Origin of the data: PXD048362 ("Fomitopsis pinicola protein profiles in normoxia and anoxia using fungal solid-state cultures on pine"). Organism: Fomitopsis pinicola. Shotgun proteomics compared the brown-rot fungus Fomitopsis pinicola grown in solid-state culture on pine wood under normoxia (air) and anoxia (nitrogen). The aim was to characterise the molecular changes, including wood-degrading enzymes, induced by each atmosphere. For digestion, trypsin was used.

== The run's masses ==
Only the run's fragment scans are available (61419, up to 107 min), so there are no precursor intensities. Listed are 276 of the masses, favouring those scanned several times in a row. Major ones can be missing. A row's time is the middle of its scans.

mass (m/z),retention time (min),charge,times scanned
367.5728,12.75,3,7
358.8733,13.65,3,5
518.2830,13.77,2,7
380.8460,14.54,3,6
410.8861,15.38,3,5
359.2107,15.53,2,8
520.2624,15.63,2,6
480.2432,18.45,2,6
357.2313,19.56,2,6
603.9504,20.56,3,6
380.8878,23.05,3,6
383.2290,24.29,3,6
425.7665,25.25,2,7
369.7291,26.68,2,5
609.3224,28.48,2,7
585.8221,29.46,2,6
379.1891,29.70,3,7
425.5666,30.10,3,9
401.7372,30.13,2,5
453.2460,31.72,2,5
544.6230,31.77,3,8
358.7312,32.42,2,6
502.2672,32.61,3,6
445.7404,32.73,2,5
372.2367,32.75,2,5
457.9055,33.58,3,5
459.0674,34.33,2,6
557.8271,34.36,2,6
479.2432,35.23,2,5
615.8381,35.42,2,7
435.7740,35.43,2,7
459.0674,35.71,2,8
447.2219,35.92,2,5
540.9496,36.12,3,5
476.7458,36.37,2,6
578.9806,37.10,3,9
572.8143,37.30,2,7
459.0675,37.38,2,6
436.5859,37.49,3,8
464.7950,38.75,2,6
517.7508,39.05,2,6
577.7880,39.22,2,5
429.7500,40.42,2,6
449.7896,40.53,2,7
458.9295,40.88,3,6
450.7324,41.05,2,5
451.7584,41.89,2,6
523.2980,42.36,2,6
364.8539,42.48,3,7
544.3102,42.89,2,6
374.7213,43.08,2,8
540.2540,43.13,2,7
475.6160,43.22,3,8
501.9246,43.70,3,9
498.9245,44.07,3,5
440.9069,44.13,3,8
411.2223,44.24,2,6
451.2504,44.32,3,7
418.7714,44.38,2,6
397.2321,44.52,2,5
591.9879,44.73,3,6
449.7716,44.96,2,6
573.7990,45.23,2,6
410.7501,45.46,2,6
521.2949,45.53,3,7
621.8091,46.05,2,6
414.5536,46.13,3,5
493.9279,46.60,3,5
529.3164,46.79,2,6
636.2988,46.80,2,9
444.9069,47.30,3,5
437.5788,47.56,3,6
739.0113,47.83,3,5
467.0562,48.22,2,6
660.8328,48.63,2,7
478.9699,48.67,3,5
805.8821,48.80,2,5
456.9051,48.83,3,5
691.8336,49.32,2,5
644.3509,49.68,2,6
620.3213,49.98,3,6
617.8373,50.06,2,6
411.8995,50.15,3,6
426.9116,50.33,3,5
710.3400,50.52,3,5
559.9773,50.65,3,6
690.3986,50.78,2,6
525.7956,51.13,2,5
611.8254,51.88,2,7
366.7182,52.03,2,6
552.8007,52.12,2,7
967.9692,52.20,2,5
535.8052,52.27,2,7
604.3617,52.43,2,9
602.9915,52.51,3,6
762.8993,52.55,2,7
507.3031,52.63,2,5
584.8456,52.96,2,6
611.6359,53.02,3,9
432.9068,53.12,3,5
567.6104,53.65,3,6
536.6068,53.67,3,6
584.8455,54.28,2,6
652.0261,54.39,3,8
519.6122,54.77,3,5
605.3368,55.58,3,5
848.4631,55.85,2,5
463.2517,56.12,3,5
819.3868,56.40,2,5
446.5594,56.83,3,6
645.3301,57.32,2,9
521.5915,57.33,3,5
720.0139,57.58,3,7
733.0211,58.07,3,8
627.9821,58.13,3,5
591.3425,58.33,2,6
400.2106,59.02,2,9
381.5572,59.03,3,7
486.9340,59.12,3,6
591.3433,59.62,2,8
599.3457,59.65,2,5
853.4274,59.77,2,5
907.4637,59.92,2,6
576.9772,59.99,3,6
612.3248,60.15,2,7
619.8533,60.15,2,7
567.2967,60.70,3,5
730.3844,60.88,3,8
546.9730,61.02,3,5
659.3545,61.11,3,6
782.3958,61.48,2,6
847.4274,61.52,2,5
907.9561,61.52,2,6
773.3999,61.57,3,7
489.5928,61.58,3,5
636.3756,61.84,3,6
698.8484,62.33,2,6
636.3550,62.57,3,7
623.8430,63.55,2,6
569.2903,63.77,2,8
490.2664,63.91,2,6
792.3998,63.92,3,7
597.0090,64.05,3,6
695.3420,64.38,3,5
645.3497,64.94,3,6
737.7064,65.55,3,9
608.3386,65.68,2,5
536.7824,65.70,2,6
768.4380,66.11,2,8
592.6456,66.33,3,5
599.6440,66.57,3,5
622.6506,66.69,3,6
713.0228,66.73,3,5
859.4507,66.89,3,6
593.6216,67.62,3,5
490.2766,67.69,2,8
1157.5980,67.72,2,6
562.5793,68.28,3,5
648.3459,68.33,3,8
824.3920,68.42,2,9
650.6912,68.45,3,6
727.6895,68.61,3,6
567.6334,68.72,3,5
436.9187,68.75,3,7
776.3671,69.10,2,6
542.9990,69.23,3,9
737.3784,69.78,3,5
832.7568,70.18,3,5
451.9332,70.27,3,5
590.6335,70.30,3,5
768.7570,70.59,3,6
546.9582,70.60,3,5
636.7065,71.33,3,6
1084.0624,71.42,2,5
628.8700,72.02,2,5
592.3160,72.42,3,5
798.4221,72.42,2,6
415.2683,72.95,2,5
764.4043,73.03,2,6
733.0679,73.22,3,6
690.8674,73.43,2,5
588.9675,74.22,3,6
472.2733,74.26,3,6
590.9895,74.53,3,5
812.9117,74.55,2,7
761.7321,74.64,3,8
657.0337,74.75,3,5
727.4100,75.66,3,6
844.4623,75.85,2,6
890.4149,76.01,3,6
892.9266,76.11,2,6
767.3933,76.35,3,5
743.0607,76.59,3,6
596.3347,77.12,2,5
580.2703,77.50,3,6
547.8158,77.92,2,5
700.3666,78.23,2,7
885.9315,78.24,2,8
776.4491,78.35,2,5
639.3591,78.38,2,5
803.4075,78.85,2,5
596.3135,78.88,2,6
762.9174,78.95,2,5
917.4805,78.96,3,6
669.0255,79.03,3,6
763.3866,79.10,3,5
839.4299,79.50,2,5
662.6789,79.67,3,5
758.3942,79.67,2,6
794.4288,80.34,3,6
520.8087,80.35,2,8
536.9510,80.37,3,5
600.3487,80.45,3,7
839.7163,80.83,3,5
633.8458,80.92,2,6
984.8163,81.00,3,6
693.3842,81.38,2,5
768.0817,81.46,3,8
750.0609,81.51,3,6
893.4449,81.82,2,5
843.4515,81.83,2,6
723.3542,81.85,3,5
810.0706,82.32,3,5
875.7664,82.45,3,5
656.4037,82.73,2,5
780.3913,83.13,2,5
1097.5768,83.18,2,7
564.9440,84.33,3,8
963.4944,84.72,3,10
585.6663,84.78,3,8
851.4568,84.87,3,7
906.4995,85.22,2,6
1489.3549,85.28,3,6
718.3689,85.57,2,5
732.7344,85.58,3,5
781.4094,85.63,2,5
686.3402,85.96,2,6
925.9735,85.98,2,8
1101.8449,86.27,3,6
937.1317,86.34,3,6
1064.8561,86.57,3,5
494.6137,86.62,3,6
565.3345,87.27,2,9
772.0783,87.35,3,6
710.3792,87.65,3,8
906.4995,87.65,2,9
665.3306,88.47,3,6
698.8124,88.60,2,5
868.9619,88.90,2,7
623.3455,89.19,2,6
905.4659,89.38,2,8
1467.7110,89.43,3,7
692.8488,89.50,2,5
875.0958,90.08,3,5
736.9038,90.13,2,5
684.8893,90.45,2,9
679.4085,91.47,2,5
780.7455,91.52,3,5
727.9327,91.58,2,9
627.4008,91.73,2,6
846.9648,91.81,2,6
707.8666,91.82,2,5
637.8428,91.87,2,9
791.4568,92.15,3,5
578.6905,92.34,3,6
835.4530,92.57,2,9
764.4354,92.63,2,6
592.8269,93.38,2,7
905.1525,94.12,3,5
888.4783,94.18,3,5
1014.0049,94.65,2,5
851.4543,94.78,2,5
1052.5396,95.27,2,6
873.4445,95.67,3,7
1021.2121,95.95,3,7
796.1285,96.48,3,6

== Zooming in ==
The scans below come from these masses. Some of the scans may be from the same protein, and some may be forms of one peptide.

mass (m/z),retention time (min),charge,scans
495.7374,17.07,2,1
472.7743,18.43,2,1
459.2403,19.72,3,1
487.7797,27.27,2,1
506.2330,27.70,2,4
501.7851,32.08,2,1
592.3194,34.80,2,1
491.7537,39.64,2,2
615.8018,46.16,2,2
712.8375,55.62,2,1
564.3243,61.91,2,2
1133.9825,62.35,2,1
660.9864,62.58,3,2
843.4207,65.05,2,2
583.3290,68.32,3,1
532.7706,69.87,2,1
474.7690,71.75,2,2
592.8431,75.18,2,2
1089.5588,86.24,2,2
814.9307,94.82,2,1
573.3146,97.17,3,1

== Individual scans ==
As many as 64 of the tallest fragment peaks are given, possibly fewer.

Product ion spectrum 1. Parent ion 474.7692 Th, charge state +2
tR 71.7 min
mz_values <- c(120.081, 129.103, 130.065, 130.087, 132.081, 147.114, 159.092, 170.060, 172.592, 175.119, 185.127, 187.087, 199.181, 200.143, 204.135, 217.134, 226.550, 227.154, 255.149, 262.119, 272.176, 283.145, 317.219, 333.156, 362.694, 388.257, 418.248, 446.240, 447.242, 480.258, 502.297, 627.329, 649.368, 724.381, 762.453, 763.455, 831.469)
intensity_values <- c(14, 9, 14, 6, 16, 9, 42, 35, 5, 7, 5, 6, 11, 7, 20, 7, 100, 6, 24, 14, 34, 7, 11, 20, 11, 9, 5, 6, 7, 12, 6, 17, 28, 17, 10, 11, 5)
Interpreted peaks:
120.081 → imm(F)
129.103 → y(1)-H2O+
130.087 → y(1)-NH3+
147.114 → y(1)+
159.092 → imm(W)
204.135 → y(2)+
272.176 → a(2)+
317.219 → y(3)+
333.156 → int FNA
388.257 → y(4)+
446.240 → int LFNA
447.242 → b(3)+
502.297 → y(5)+
649.368 → y(6)+
762.453 → y(7)+
Putative peptide: WLFNAIGK
Posterior probability: 99%

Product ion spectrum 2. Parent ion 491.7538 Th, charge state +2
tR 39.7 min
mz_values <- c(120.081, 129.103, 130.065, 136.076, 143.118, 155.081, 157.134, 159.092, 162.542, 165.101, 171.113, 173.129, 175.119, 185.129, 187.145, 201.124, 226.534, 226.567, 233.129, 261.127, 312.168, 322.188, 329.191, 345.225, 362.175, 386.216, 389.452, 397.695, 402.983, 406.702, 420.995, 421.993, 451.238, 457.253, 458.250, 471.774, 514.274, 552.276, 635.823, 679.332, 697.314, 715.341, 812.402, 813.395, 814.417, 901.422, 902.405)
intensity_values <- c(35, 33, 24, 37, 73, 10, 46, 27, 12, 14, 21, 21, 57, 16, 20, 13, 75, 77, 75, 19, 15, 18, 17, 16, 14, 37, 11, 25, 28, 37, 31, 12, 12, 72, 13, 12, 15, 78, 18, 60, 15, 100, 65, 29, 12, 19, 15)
Interpreted peaks:
120.081 → imm(F)
136.076 → imm(Y)
143.118 → a(2)+
171.113 → b(2)+
175.119 → y(1)+
397.695 → y(6)-H2O++
406.702 → y(6)++
451.238 → y(3)+
514.274 → b(5)-H2O+
552.276 → y(4)+
715.341 → y(5)+
812.402 → y(6)+
Putative peptide: AVPYTFER
Posterior probability: 99%
Further peaks fit a co-eluting peptide: LSQDRDWLAGPGR (3+), giving b(2)+ 201.124, y(3)+ 329.191, y(4)+ 386.216, y(5)+ 457.253, b(7)+ 901.422

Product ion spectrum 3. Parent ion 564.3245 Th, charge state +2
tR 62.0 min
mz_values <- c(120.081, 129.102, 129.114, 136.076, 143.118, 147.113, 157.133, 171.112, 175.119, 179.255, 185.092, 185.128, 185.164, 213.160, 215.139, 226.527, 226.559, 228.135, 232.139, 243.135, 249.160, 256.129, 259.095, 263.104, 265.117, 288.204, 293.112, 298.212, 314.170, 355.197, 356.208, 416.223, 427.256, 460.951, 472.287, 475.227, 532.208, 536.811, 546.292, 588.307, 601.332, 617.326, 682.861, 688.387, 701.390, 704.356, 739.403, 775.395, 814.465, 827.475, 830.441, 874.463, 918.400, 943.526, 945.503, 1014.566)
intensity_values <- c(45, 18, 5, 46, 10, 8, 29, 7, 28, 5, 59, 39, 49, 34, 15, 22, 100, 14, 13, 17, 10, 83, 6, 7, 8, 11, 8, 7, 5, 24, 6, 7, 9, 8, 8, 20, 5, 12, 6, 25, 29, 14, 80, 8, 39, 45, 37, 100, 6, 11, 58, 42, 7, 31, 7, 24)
Interpreted peaks:
129.114 → imm(R)
157.133 → a(2)+
175.119 → y(1)+
185.128 → b(2)+
232.139 → y(2)+
298.212 → b(3)+
314.170 → int AIE
427.256 → b(4)+
475.227 → y(4)+
588.307 → y(5)+
701.390 → y(6)+
830.441 → y(7)+
943.526 → y(8)+
1014.566 → y(9)+
Putative peptide: IAIEILNEGR
Posterior probability: 99%

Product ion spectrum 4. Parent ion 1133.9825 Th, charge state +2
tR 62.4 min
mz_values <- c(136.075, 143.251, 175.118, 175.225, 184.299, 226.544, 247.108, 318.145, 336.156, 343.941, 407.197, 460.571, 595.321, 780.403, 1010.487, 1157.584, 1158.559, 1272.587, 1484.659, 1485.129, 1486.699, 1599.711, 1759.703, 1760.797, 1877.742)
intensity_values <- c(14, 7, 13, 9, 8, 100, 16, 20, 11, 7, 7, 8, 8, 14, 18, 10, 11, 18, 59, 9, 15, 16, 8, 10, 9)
Interpreted peaks:
136.075 → imm(Y)
175.118 → y(1)+
247.108 → b(2)-H2O+
318.145 → b(3)-H2O+
336.156 → b(3)+
407.197 → b(4)+
595.321 → y(5)+
780.403 → y(7)+
1010.487 → y(9)+
1272.587 → y(11)+
1484.659 → y(13)+
1599.711 → y(14)+
1759.703 → y(15)+
Putative peptide: YTAATC(cam)DPDDFTEANGYSLR
Posterior probability: 99%

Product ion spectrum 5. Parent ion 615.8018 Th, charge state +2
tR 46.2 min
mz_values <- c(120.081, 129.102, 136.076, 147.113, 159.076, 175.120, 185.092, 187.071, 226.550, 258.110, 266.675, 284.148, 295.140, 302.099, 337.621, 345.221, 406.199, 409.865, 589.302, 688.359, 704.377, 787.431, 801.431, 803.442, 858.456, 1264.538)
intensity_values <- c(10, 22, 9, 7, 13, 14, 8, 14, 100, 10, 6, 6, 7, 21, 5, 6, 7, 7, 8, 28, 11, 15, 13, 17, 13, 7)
Interpreted peaks:
159.076 → a(2)+
175.120 → y(1)+
187.071 → b(2)+
258.110 → int ADA
302.099 → b(3)+
345.221 → y(3)+
589.302 → y(5)+
688.359 → y(6)+
787.431 → y(7)+
858.456 → y(8)+
Putative peptide: DADAAVVEDVAR
Posterior probability: 99%

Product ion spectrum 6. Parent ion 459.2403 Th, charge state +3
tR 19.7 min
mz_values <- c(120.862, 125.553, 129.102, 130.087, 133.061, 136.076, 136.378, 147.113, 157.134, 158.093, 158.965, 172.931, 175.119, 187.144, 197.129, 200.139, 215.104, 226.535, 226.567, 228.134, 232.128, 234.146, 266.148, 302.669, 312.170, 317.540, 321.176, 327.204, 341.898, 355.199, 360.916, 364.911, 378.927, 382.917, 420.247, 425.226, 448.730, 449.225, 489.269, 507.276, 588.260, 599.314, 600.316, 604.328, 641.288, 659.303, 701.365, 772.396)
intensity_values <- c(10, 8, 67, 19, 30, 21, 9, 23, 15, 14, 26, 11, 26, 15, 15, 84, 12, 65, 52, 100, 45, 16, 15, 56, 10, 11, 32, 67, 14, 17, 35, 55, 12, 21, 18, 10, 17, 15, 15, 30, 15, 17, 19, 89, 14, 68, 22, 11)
Interpreted peaks:
129.102 → y(1)-H2O+
130.087 → y(1)-NH3+
147.113 → y(1)+
234.146 → y(2)+
302.669 → y(6)++
321.176 → y(3)+
420.247 → y(4)+
489.269 → y(5)-H2O+
507.276 → y(5)+
588.260 → b(6)+
604.328 → y(6)+
641.288 → b(7)-H2O+
659.303 → b(7)+
772.396 → b(8)+
Putative peptide: GSDKAEALPSVSSK
Posterior probability: 99%

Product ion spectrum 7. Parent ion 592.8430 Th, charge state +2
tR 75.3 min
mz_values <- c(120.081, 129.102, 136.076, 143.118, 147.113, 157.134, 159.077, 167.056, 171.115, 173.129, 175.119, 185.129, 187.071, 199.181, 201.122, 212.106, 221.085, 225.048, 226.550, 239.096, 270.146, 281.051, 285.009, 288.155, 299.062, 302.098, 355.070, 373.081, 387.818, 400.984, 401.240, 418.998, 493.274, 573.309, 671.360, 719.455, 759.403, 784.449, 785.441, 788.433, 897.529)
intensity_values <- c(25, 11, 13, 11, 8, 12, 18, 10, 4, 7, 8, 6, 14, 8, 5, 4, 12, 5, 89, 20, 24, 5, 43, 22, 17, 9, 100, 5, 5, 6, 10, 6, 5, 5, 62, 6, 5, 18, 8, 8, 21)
Interpreted peaks:
175.119 → y(1)+
270.146 → b(3)-H2O+
288.155 → b(3)+
401.240 → b(4)+
671.360 → y(5)+
784.449 → y(6)+
897.529 → y(7)+
Putative peptide: SSIIIPNVWR
Posterior probability: 90%

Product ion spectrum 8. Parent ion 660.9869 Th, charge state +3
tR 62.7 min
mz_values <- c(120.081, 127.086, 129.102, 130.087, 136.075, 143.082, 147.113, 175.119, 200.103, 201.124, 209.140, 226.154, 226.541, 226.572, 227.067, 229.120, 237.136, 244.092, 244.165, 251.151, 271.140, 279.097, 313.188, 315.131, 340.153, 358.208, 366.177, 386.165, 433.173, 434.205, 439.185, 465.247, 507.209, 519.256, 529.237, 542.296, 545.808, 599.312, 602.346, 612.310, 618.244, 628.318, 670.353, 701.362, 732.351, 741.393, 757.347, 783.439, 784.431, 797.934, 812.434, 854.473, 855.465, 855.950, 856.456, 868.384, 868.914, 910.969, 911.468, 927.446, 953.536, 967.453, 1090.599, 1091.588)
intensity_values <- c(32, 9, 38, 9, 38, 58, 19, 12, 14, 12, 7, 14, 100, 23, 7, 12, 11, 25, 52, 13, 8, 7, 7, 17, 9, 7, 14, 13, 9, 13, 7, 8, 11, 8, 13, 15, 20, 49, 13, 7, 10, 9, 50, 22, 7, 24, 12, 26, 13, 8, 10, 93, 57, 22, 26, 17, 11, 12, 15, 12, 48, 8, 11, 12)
Interpreted peaks: no assignments
Putative peptide: not identified
Part of the spectrum fits: AAQDLYDLHVALAGPSNPK (3+), giving b(2)+ 143.082, y(1)+ 147.113, y(2)+ 244.165, b(3)+ 271.140, y(3)+ 358.208, b(4)+ 386.165, y(5)+ 542.296, y(6)+ 599.312, y(7)+ 670.353, y(8)+ 783.439, y(9)+ 854.473, y(10)+ 953.536, y(11)+ 1090.599

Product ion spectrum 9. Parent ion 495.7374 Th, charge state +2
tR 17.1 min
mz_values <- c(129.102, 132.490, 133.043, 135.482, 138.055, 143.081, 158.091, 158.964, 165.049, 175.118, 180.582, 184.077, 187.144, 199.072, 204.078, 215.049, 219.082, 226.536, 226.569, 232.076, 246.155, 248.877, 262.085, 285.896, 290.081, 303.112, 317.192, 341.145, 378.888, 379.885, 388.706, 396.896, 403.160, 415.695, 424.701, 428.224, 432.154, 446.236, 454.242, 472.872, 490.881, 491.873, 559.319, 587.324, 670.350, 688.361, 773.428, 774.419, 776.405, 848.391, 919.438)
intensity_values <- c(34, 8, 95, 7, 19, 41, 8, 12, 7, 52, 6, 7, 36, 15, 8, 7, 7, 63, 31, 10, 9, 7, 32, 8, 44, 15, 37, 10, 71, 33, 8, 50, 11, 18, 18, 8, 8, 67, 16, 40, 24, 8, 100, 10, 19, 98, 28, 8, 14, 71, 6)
Interpreted peaks:
133.043 → imm(C(cam))
143.081 → b(2)+
158.091 → y(1)-NH3+
175.118 → y(1)+
204.078 → int AC(cam)-CO
232.076 → int AC(cam)
246.155 → y(2)+
262.085 → int C(cam)E-CO
290.081 → int C(cam)E
303.112 → b(3)+
317.192 → y(3)+
403.160 → int C(cam)EI
415.695 → y(7)-H2O++
424.701 → y(7)++
428.224 → y(4)-H2O+
432.154 → b(4)+
446.236 → y(4)+
559.319 → y(5)+
670.350 → y(6)-H2O+
688.361 → y(6)+
848.391 → y(7)+
Putative peptide: AAC(cam)EIEAAR
Posterior probability: 99%

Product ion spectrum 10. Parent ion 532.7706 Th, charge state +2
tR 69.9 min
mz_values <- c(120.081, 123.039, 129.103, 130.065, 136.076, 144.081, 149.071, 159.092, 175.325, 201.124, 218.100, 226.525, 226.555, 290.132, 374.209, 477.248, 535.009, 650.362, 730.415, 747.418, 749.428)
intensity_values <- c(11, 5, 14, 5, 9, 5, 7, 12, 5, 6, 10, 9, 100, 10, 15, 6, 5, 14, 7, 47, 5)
Interpreted peaks:
120.081 → imm(F)
159.092 → imm(W)
290.132 → a(2)+
374.209 → y(7)++
650.362 → y(6)+
747.418 → y(7)+
Putative peptide: WMPGASFLR
Posterior probability: 90%

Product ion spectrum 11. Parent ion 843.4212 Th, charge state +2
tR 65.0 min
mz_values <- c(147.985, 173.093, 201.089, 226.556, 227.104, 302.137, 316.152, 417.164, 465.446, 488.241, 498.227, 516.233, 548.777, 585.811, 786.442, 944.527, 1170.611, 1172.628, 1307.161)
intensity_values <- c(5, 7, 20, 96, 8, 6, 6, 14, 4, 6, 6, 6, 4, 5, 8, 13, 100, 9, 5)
Interpreted peaks:
173.093 → a(2)+
201.089 → b(2)+
227.104 → int PE
302.137 → b(3)+
316.152 → int TDV
417.164 → b(4)+
488.241 → a(5)+
498.227 → b(5)-H2O+
516.233 → b(5)+
585.811 → y(11)++
786.442 → y(7)+
944.527 → y(9)+
1170.611 → y(11)+
Putative peptide: AETDVPESAAELIGQR
Posterior probability: 90%

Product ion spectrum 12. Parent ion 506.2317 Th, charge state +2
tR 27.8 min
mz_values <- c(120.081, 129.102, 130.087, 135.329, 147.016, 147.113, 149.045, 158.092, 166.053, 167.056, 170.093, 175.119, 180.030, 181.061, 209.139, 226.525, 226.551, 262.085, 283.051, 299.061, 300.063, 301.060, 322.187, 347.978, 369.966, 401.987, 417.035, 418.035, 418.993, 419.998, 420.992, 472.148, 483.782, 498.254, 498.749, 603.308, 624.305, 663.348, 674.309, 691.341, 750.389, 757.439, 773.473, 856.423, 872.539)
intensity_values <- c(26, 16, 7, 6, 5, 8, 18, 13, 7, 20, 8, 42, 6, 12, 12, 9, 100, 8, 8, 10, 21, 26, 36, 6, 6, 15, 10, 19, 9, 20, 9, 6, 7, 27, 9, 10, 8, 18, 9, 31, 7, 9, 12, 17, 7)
Interpreted peaks:
120.081 → imm(F)
158.092 → y(1)-NH3+
175.119 → y(1)+
262.085 → b(2)+
603.308 → y(5)+
750.389 → y(6)+
Putative peptide: NM(ox)FLAEDR
Posterior probability: 90%

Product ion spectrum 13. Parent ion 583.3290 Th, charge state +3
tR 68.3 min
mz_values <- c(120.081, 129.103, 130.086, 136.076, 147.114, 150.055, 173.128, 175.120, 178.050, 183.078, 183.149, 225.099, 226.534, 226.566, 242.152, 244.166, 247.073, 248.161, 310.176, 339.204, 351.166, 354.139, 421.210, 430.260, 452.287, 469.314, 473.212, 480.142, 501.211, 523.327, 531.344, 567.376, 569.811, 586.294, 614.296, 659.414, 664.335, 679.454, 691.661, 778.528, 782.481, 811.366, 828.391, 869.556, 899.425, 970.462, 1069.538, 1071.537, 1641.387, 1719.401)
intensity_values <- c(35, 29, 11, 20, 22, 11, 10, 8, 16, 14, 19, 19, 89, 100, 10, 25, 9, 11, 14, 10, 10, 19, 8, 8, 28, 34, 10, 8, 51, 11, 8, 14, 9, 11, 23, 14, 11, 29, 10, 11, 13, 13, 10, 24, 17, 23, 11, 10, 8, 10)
Interpreted peaks:
120.081 → imm(F)
129.103 → y(1)-H2O+
130.086 → y(1)-NH3+
136.076 → imm(Y)
147.114 → y(1)+
242.152 → int VAA
310.176 → y(2)+
421.210 → y(3)-H2O+
452.287 → b(4)-NH3+
469.314 → b(4)+
586.294 → y(4)+
679.454 → b(6)+
778.528 → b(7)+
811.366 → y(6)-NH3+
828.391 → y(6)+
899.425 → y(7)+
970.462 → y(8)+
1069.538 → y(9)+
Putative peptide: KLINPLVAAQNFEYK
Posterior probability: 50%
Lower-ranked matches: KLLNPLVAAQNFEYK, 50%
Mass alone cannot separate the I and L versions.

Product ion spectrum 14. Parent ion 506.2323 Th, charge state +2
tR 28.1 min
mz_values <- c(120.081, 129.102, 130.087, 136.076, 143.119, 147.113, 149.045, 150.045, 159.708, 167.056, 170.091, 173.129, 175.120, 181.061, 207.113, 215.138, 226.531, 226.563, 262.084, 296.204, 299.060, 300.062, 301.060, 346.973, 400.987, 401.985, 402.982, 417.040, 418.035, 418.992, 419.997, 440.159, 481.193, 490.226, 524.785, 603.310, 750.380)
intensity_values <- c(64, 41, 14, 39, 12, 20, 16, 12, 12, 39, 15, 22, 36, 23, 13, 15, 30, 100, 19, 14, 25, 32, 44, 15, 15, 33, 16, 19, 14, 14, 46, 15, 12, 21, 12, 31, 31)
The same precursor as scan 12 and at about the same time. Shared peaks include scan 12's b(2)+, y(1)+, y(5)+ and y(6)+.
Interpreted peaks:
120.081 → imm(F)
175.120 → y(1)+
262.084 → b(2)+
490.226 → y(4)+
603.310 → y(5)+
750.380 → y(6)+
Putative peptide: NM(ox)FLAEDR
Posterior probability: 98%

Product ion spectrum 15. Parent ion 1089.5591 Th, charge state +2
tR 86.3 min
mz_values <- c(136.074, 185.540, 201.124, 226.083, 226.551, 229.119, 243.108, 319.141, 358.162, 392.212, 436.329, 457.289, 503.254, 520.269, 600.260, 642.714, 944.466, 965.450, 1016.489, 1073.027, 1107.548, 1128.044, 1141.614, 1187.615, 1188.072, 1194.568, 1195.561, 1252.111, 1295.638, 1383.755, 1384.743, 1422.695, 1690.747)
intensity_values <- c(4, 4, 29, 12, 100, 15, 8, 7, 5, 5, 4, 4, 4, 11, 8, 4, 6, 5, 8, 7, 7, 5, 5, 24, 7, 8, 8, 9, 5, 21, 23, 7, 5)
Interpreted peaks:
136.074 → imm(Y)
319.141 → b(3)+
503.254 → b(5)+
1187.615 → y(11)+
1383.755 → y(13)+
Putative peptide: GNFIAEYPVPSPVYSAIEPK
Posterior probability: 60%
Further peaks fit a co-eluting peptide: DIENQYETQITQIEHEVSSSGQEVQSSAK (3+), giving b(2)+ 229.119, b(3)+ 358.162, y(4)+ 392.212, y(5)+ 520.269, b(5)+ 600.260, y(12)+ 1194.568

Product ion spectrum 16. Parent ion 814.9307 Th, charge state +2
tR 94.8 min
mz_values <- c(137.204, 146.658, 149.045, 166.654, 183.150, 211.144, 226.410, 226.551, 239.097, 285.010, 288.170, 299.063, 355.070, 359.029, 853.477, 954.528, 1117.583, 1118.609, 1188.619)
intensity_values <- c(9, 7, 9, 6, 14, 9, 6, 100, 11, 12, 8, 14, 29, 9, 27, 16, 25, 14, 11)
Interpreted peaks:
853.477 → y(7)+
954.528 → y(8)+
1117.583 → y(9)+
1188.619 → y(10)+
Putative peptide: (ac)-STPLAYTPIEEIPR
Posterior probability: 90%

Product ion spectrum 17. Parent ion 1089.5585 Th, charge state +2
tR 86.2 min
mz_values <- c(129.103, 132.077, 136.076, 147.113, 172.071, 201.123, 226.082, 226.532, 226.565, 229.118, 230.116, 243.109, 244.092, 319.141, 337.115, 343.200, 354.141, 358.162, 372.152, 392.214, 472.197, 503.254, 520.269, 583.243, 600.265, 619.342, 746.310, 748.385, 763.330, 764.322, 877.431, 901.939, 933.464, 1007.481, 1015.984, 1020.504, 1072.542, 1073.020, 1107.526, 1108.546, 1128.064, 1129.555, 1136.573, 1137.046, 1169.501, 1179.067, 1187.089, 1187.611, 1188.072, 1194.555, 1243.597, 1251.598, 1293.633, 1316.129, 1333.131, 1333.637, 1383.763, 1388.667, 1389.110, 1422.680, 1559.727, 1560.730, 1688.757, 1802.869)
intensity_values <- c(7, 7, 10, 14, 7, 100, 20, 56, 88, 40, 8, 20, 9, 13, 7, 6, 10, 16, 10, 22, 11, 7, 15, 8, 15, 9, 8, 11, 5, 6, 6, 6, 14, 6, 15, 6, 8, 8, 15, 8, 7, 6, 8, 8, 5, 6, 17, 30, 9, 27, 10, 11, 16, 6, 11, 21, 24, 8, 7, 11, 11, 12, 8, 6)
Interpreted peaks:
129.103 → y(1)-H2O+
136.076 → imm(Y)
147.113 → y(1)+
172.071 → b(2)+
319.141 → b(3)+
503.254 → b(5)+
1187.611 → y(11)+
1383.763 → y(13)+
Putative peptide: GNFIAEYPVPSPVYSAIEPK
Posterior probability: 90%
Further peaks fit a co-eluting peptide: DIENQYETQITQIEHEVSSSGQEVQSSAK (3+), giving b(2)+ 229.118, b(3)+ 358.162, y(4)+ 392.214, y(5)+ 520.269, b(5)+ 600.265, y(6)+ 619.342, y(7)+ 748.385, b(6)+ 763.330, y(9)+ 933.464, y(11)+ 1107.526, y(12)+ 1194.555, y(13)+ 1293.633, y(14)+ 1422.680, y(15)+ 1559.727

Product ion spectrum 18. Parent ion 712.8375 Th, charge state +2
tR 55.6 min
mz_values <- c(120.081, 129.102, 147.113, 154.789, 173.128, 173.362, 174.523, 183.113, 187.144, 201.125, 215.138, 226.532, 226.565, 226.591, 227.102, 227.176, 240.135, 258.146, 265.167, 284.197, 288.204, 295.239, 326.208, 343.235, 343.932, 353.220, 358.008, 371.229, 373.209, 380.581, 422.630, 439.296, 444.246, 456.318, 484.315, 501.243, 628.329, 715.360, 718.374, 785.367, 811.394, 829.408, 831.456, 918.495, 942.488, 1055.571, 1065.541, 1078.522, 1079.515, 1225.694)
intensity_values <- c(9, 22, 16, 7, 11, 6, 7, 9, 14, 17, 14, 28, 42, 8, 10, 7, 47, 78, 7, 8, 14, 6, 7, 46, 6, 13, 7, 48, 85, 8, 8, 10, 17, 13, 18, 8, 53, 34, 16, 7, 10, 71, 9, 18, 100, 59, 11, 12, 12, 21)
Interpreted peaks:
288.204 → y(2)+
718.374 → y(6)+
831.456 → y(7)+
918.495 → y(8)+
1078.522 → y(9)+
Putative peptide: ASSTC(cam)SLSLDDLR
Posterior probability: 90%

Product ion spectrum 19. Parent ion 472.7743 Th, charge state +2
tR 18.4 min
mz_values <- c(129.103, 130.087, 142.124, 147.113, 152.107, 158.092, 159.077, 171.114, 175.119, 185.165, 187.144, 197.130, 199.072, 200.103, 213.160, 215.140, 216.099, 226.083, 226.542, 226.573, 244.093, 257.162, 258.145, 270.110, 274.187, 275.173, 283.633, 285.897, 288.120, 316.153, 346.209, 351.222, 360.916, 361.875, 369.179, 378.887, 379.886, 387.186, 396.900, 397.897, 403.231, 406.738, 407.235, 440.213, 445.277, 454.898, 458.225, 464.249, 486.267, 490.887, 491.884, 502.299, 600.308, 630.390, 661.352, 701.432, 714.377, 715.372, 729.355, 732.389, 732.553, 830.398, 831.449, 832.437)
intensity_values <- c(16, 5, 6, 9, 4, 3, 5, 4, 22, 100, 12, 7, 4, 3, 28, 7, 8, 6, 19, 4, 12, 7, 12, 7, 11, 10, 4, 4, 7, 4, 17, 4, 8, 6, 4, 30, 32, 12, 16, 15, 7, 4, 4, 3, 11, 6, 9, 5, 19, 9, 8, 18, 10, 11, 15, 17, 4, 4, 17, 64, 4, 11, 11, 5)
Interpreted peaks:
129.103 → y(1)-H2O+
130.087 → y(1)-NH3+
147.113 → y(1)+
185.165 → a(2)+
213.160 → b(2)+
257.162 → y(2)-H2O+
258.145 → y(2)-NH3+
270.110 → int ASE-H2O
275.173 → y(2)+
288.120 → int ASE
316.153 → int SEV
346.209 → y(3)+
387.186 → int VASE
445.277 → y(4)+
661.352 → y(6)+
714.377 → y(7)-H2O+
732.389 → y(7)+
Putative peptide: LVASEVAQK
Posterior probability: 99%

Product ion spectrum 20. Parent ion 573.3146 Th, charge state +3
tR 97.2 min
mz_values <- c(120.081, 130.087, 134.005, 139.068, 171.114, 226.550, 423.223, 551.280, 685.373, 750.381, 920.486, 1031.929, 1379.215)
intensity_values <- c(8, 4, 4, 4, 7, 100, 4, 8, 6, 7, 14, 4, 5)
Interpreted peaks:
120.081 → imm(F)
130.087 → y(1)-NH3+
171.114 → b(2)+
423.223 → y(3)+
551.280 → y(5)+
685.373 → b(7)+
750.381 → y(7)+
920.486 → y(9)+
Putative peptide: IGIAAQMLGLAQGAFEK
Posterior probability: 90%

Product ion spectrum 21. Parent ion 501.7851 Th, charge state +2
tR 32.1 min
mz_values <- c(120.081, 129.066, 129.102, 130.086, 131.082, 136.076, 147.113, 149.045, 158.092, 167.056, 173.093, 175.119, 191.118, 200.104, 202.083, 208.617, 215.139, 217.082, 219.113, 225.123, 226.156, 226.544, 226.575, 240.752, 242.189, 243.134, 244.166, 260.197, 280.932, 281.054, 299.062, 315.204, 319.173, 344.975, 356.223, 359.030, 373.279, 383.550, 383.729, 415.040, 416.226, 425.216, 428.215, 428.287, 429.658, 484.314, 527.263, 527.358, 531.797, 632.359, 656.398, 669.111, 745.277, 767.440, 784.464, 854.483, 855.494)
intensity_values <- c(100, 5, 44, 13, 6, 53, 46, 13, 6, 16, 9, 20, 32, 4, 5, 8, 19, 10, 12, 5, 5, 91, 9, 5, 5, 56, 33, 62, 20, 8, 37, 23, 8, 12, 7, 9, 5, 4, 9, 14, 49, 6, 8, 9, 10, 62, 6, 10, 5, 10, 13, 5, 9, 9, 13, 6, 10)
Interpreted peaks:
120.081 → imm(F)
129.102 → y(1)-H2O+
130.086 → y(1)-NH3+
147.113 → y(1)+
191.118 → a(2)+
219.113 → b(2)+
226.156 → y(2)-H2O+
244.166 → y(2)+
315.204 → y(3)+
319.173 → a(3)+
383.729 → y(7)-H2O++
428.215 → int AQEV
428.287 → y(4)+
527.358 → y(5)+
656.398 → y(6)+
784.464 → y(7)+
855.494 → y(8)+
Putative peptide: FAQEVIAPK
Posterior probability: 99%

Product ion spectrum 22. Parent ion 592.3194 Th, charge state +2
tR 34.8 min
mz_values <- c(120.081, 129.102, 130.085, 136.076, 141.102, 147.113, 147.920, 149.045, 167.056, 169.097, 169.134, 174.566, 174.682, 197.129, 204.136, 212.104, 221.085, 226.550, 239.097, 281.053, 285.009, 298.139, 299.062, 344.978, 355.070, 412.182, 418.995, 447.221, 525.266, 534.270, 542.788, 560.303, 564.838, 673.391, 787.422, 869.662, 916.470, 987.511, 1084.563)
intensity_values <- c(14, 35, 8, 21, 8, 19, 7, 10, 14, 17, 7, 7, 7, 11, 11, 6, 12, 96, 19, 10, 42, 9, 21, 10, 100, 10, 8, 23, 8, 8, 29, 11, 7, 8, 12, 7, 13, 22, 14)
Interpreted peaks:
129.102 → y(1)-H2O+
130.085 → y(1)-NH3+
147.113 → y(1)+
169.134 → a(2)+
197.129 → b(2)+
204.136 → y(2)+
298.139 → int PAE
412.182 → int PAEN
447.221 → y(5)+
525.266 → int PAENI
534.270 → y(11)-NH3++
542.788 → y(11)++
560.303 → y(6)+
673.391 → y(7)+
787.422 → y(8)+
916.470 → y(9)+
987.511 → y(10)+
1084.563 → y(11)+
Putative peptide: VPAENIIGGEGK
Posterior probability: 99%

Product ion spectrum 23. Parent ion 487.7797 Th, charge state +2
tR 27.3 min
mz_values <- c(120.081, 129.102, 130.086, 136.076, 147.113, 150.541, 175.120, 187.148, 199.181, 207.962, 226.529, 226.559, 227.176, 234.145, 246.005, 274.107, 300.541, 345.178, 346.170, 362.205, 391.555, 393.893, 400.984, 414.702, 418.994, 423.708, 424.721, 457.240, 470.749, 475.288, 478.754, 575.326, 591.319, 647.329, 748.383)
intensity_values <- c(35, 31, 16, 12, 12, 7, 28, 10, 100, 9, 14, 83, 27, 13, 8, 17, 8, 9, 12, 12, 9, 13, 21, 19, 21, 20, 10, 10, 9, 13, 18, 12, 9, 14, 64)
Interpreted peaks:
129.102 → y(1)-H2O+
130.086 → y(1)-NH3+
147.113 → y(1)+
199.181 → a(2)+
227.176 → b(2)+
234.145 → y(2)+
345.178 → y(3)-NH3+
362.205 → y(3)+
475.288 → y(4)+
748.383 → y(7)+
Putative peptide: LLTGDIQSK
Posterior probability: 99%

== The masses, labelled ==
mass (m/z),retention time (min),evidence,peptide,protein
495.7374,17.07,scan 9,AAC(cam)EIEAAR,"Short/branched chain specific acyl-CoA dehydrogenase, mitochondrial (S8F286)"
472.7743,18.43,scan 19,LVASEVAQK,"Short/branched chain specific acyl-CoA dehydrogenase, mitochondrial (S8F286)"
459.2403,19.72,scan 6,GSDKAEALPSVSSK,Chitin synthase (S8FQT8)
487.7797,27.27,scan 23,LLTGDIQSK,Glutamate-rich WD repeat-containing protein 1 (S8EAC4)
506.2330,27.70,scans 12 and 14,NM(ox)FLAEDR,Chitin synthase (S8FQT8)
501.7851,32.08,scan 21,FAQEVIAPK,"Short/branched chain specific acyl-CoA dehydrogenase, mitochondrial (S8F286)"
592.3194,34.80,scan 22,VPAENIIGGEGK,"Short/branched chain specific acyl-CoA dehydrogenase, mitochondrial (S8F286)"
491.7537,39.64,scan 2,AVPYTFER,"Short/branched chain specific acyl-CoA dehydrogenase, mitochondrial (S8F286)"
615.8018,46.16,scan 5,DADAAVVEDVAR,Chitin synthase (S8FQT8)
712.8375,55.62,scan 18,ASSTC(cam)SLSLDDLR,"Short/branched chain specific acyl-CoA dehydrogenase, mitochondrial (S8F286)"
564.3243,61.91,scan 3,IAIEILNEGR,"Short/branched chain specific acyl-CoA dehydrogenase, mitochondrial (S8F286)"
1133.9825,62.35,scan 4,YTAATC(cam)DPDDFTEANGYSLR,Chitin synthase (S8FQT8)
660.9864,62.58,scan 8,not assigned,-
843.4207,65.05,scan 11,AETDVPESAAELIGQR,Chitin synthase (S8FQT8)
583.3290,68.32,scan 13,KLINPLVAAQNFEYK (I or L uncertain),Chitin synthase (S8FQT8)
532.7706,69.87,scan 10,WMPGASFLR,Cytochrome P450 (S8F5U1)
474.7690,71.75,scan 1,WLFNAIGK,Chitin synthase (S8FQT8)
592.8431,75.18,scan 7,SSIIIPNVWR,Cytochrome P450 (S8F5U1)
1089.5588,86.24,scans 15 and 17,GNFIAEYPVPSPVYSAIEPK,Chitin synthase (S8FQT8)
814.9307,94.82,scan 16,(ac)-STPLAYTPIEEIPR,Aldehyde dehydrogenase (S8DP86)
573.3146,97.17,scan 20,IGIAAQMLGLAQGAFEK,"Short/branched chain specific acyl-CoA dehydrogenase, mitochondrial (S8F286)"

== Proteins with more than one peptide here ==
- Scans 1, 4, 5, 6, 11, 12, 13, 14 and 17: 8 peptides of Chitin synthase (FOMPIDRAFT_160195, S8FQT8, Fomitopsis schrenkii). These scans cover residues 128-147, 162-181, 334-341, 391-405, 469-476, 500-515, 741-754 and 758-769 of its 886 residues. Scan 15 may belong here too.
- Scans 2, 3, 9, 18, 19, 20, 21 and 22: 8 peptides of Short/branched chain specific acyl-CoA dehydrogenase, mitochondrial (FOMPIDRAFT_1131568, S8F286, Fomitopsis schrenkii). These scans cover residues 56-64, 241-265, 269-303, 323-331 and 356-364 of its 417 residues.
- Scans 7 and 10: 2 peptides of Cytochrome P450 (FOMPIDRAFT_1134729, S8F5U1, Fomitopsis schrenkii). These scans cover residues 247-255 and 405-414 of its 529 residues.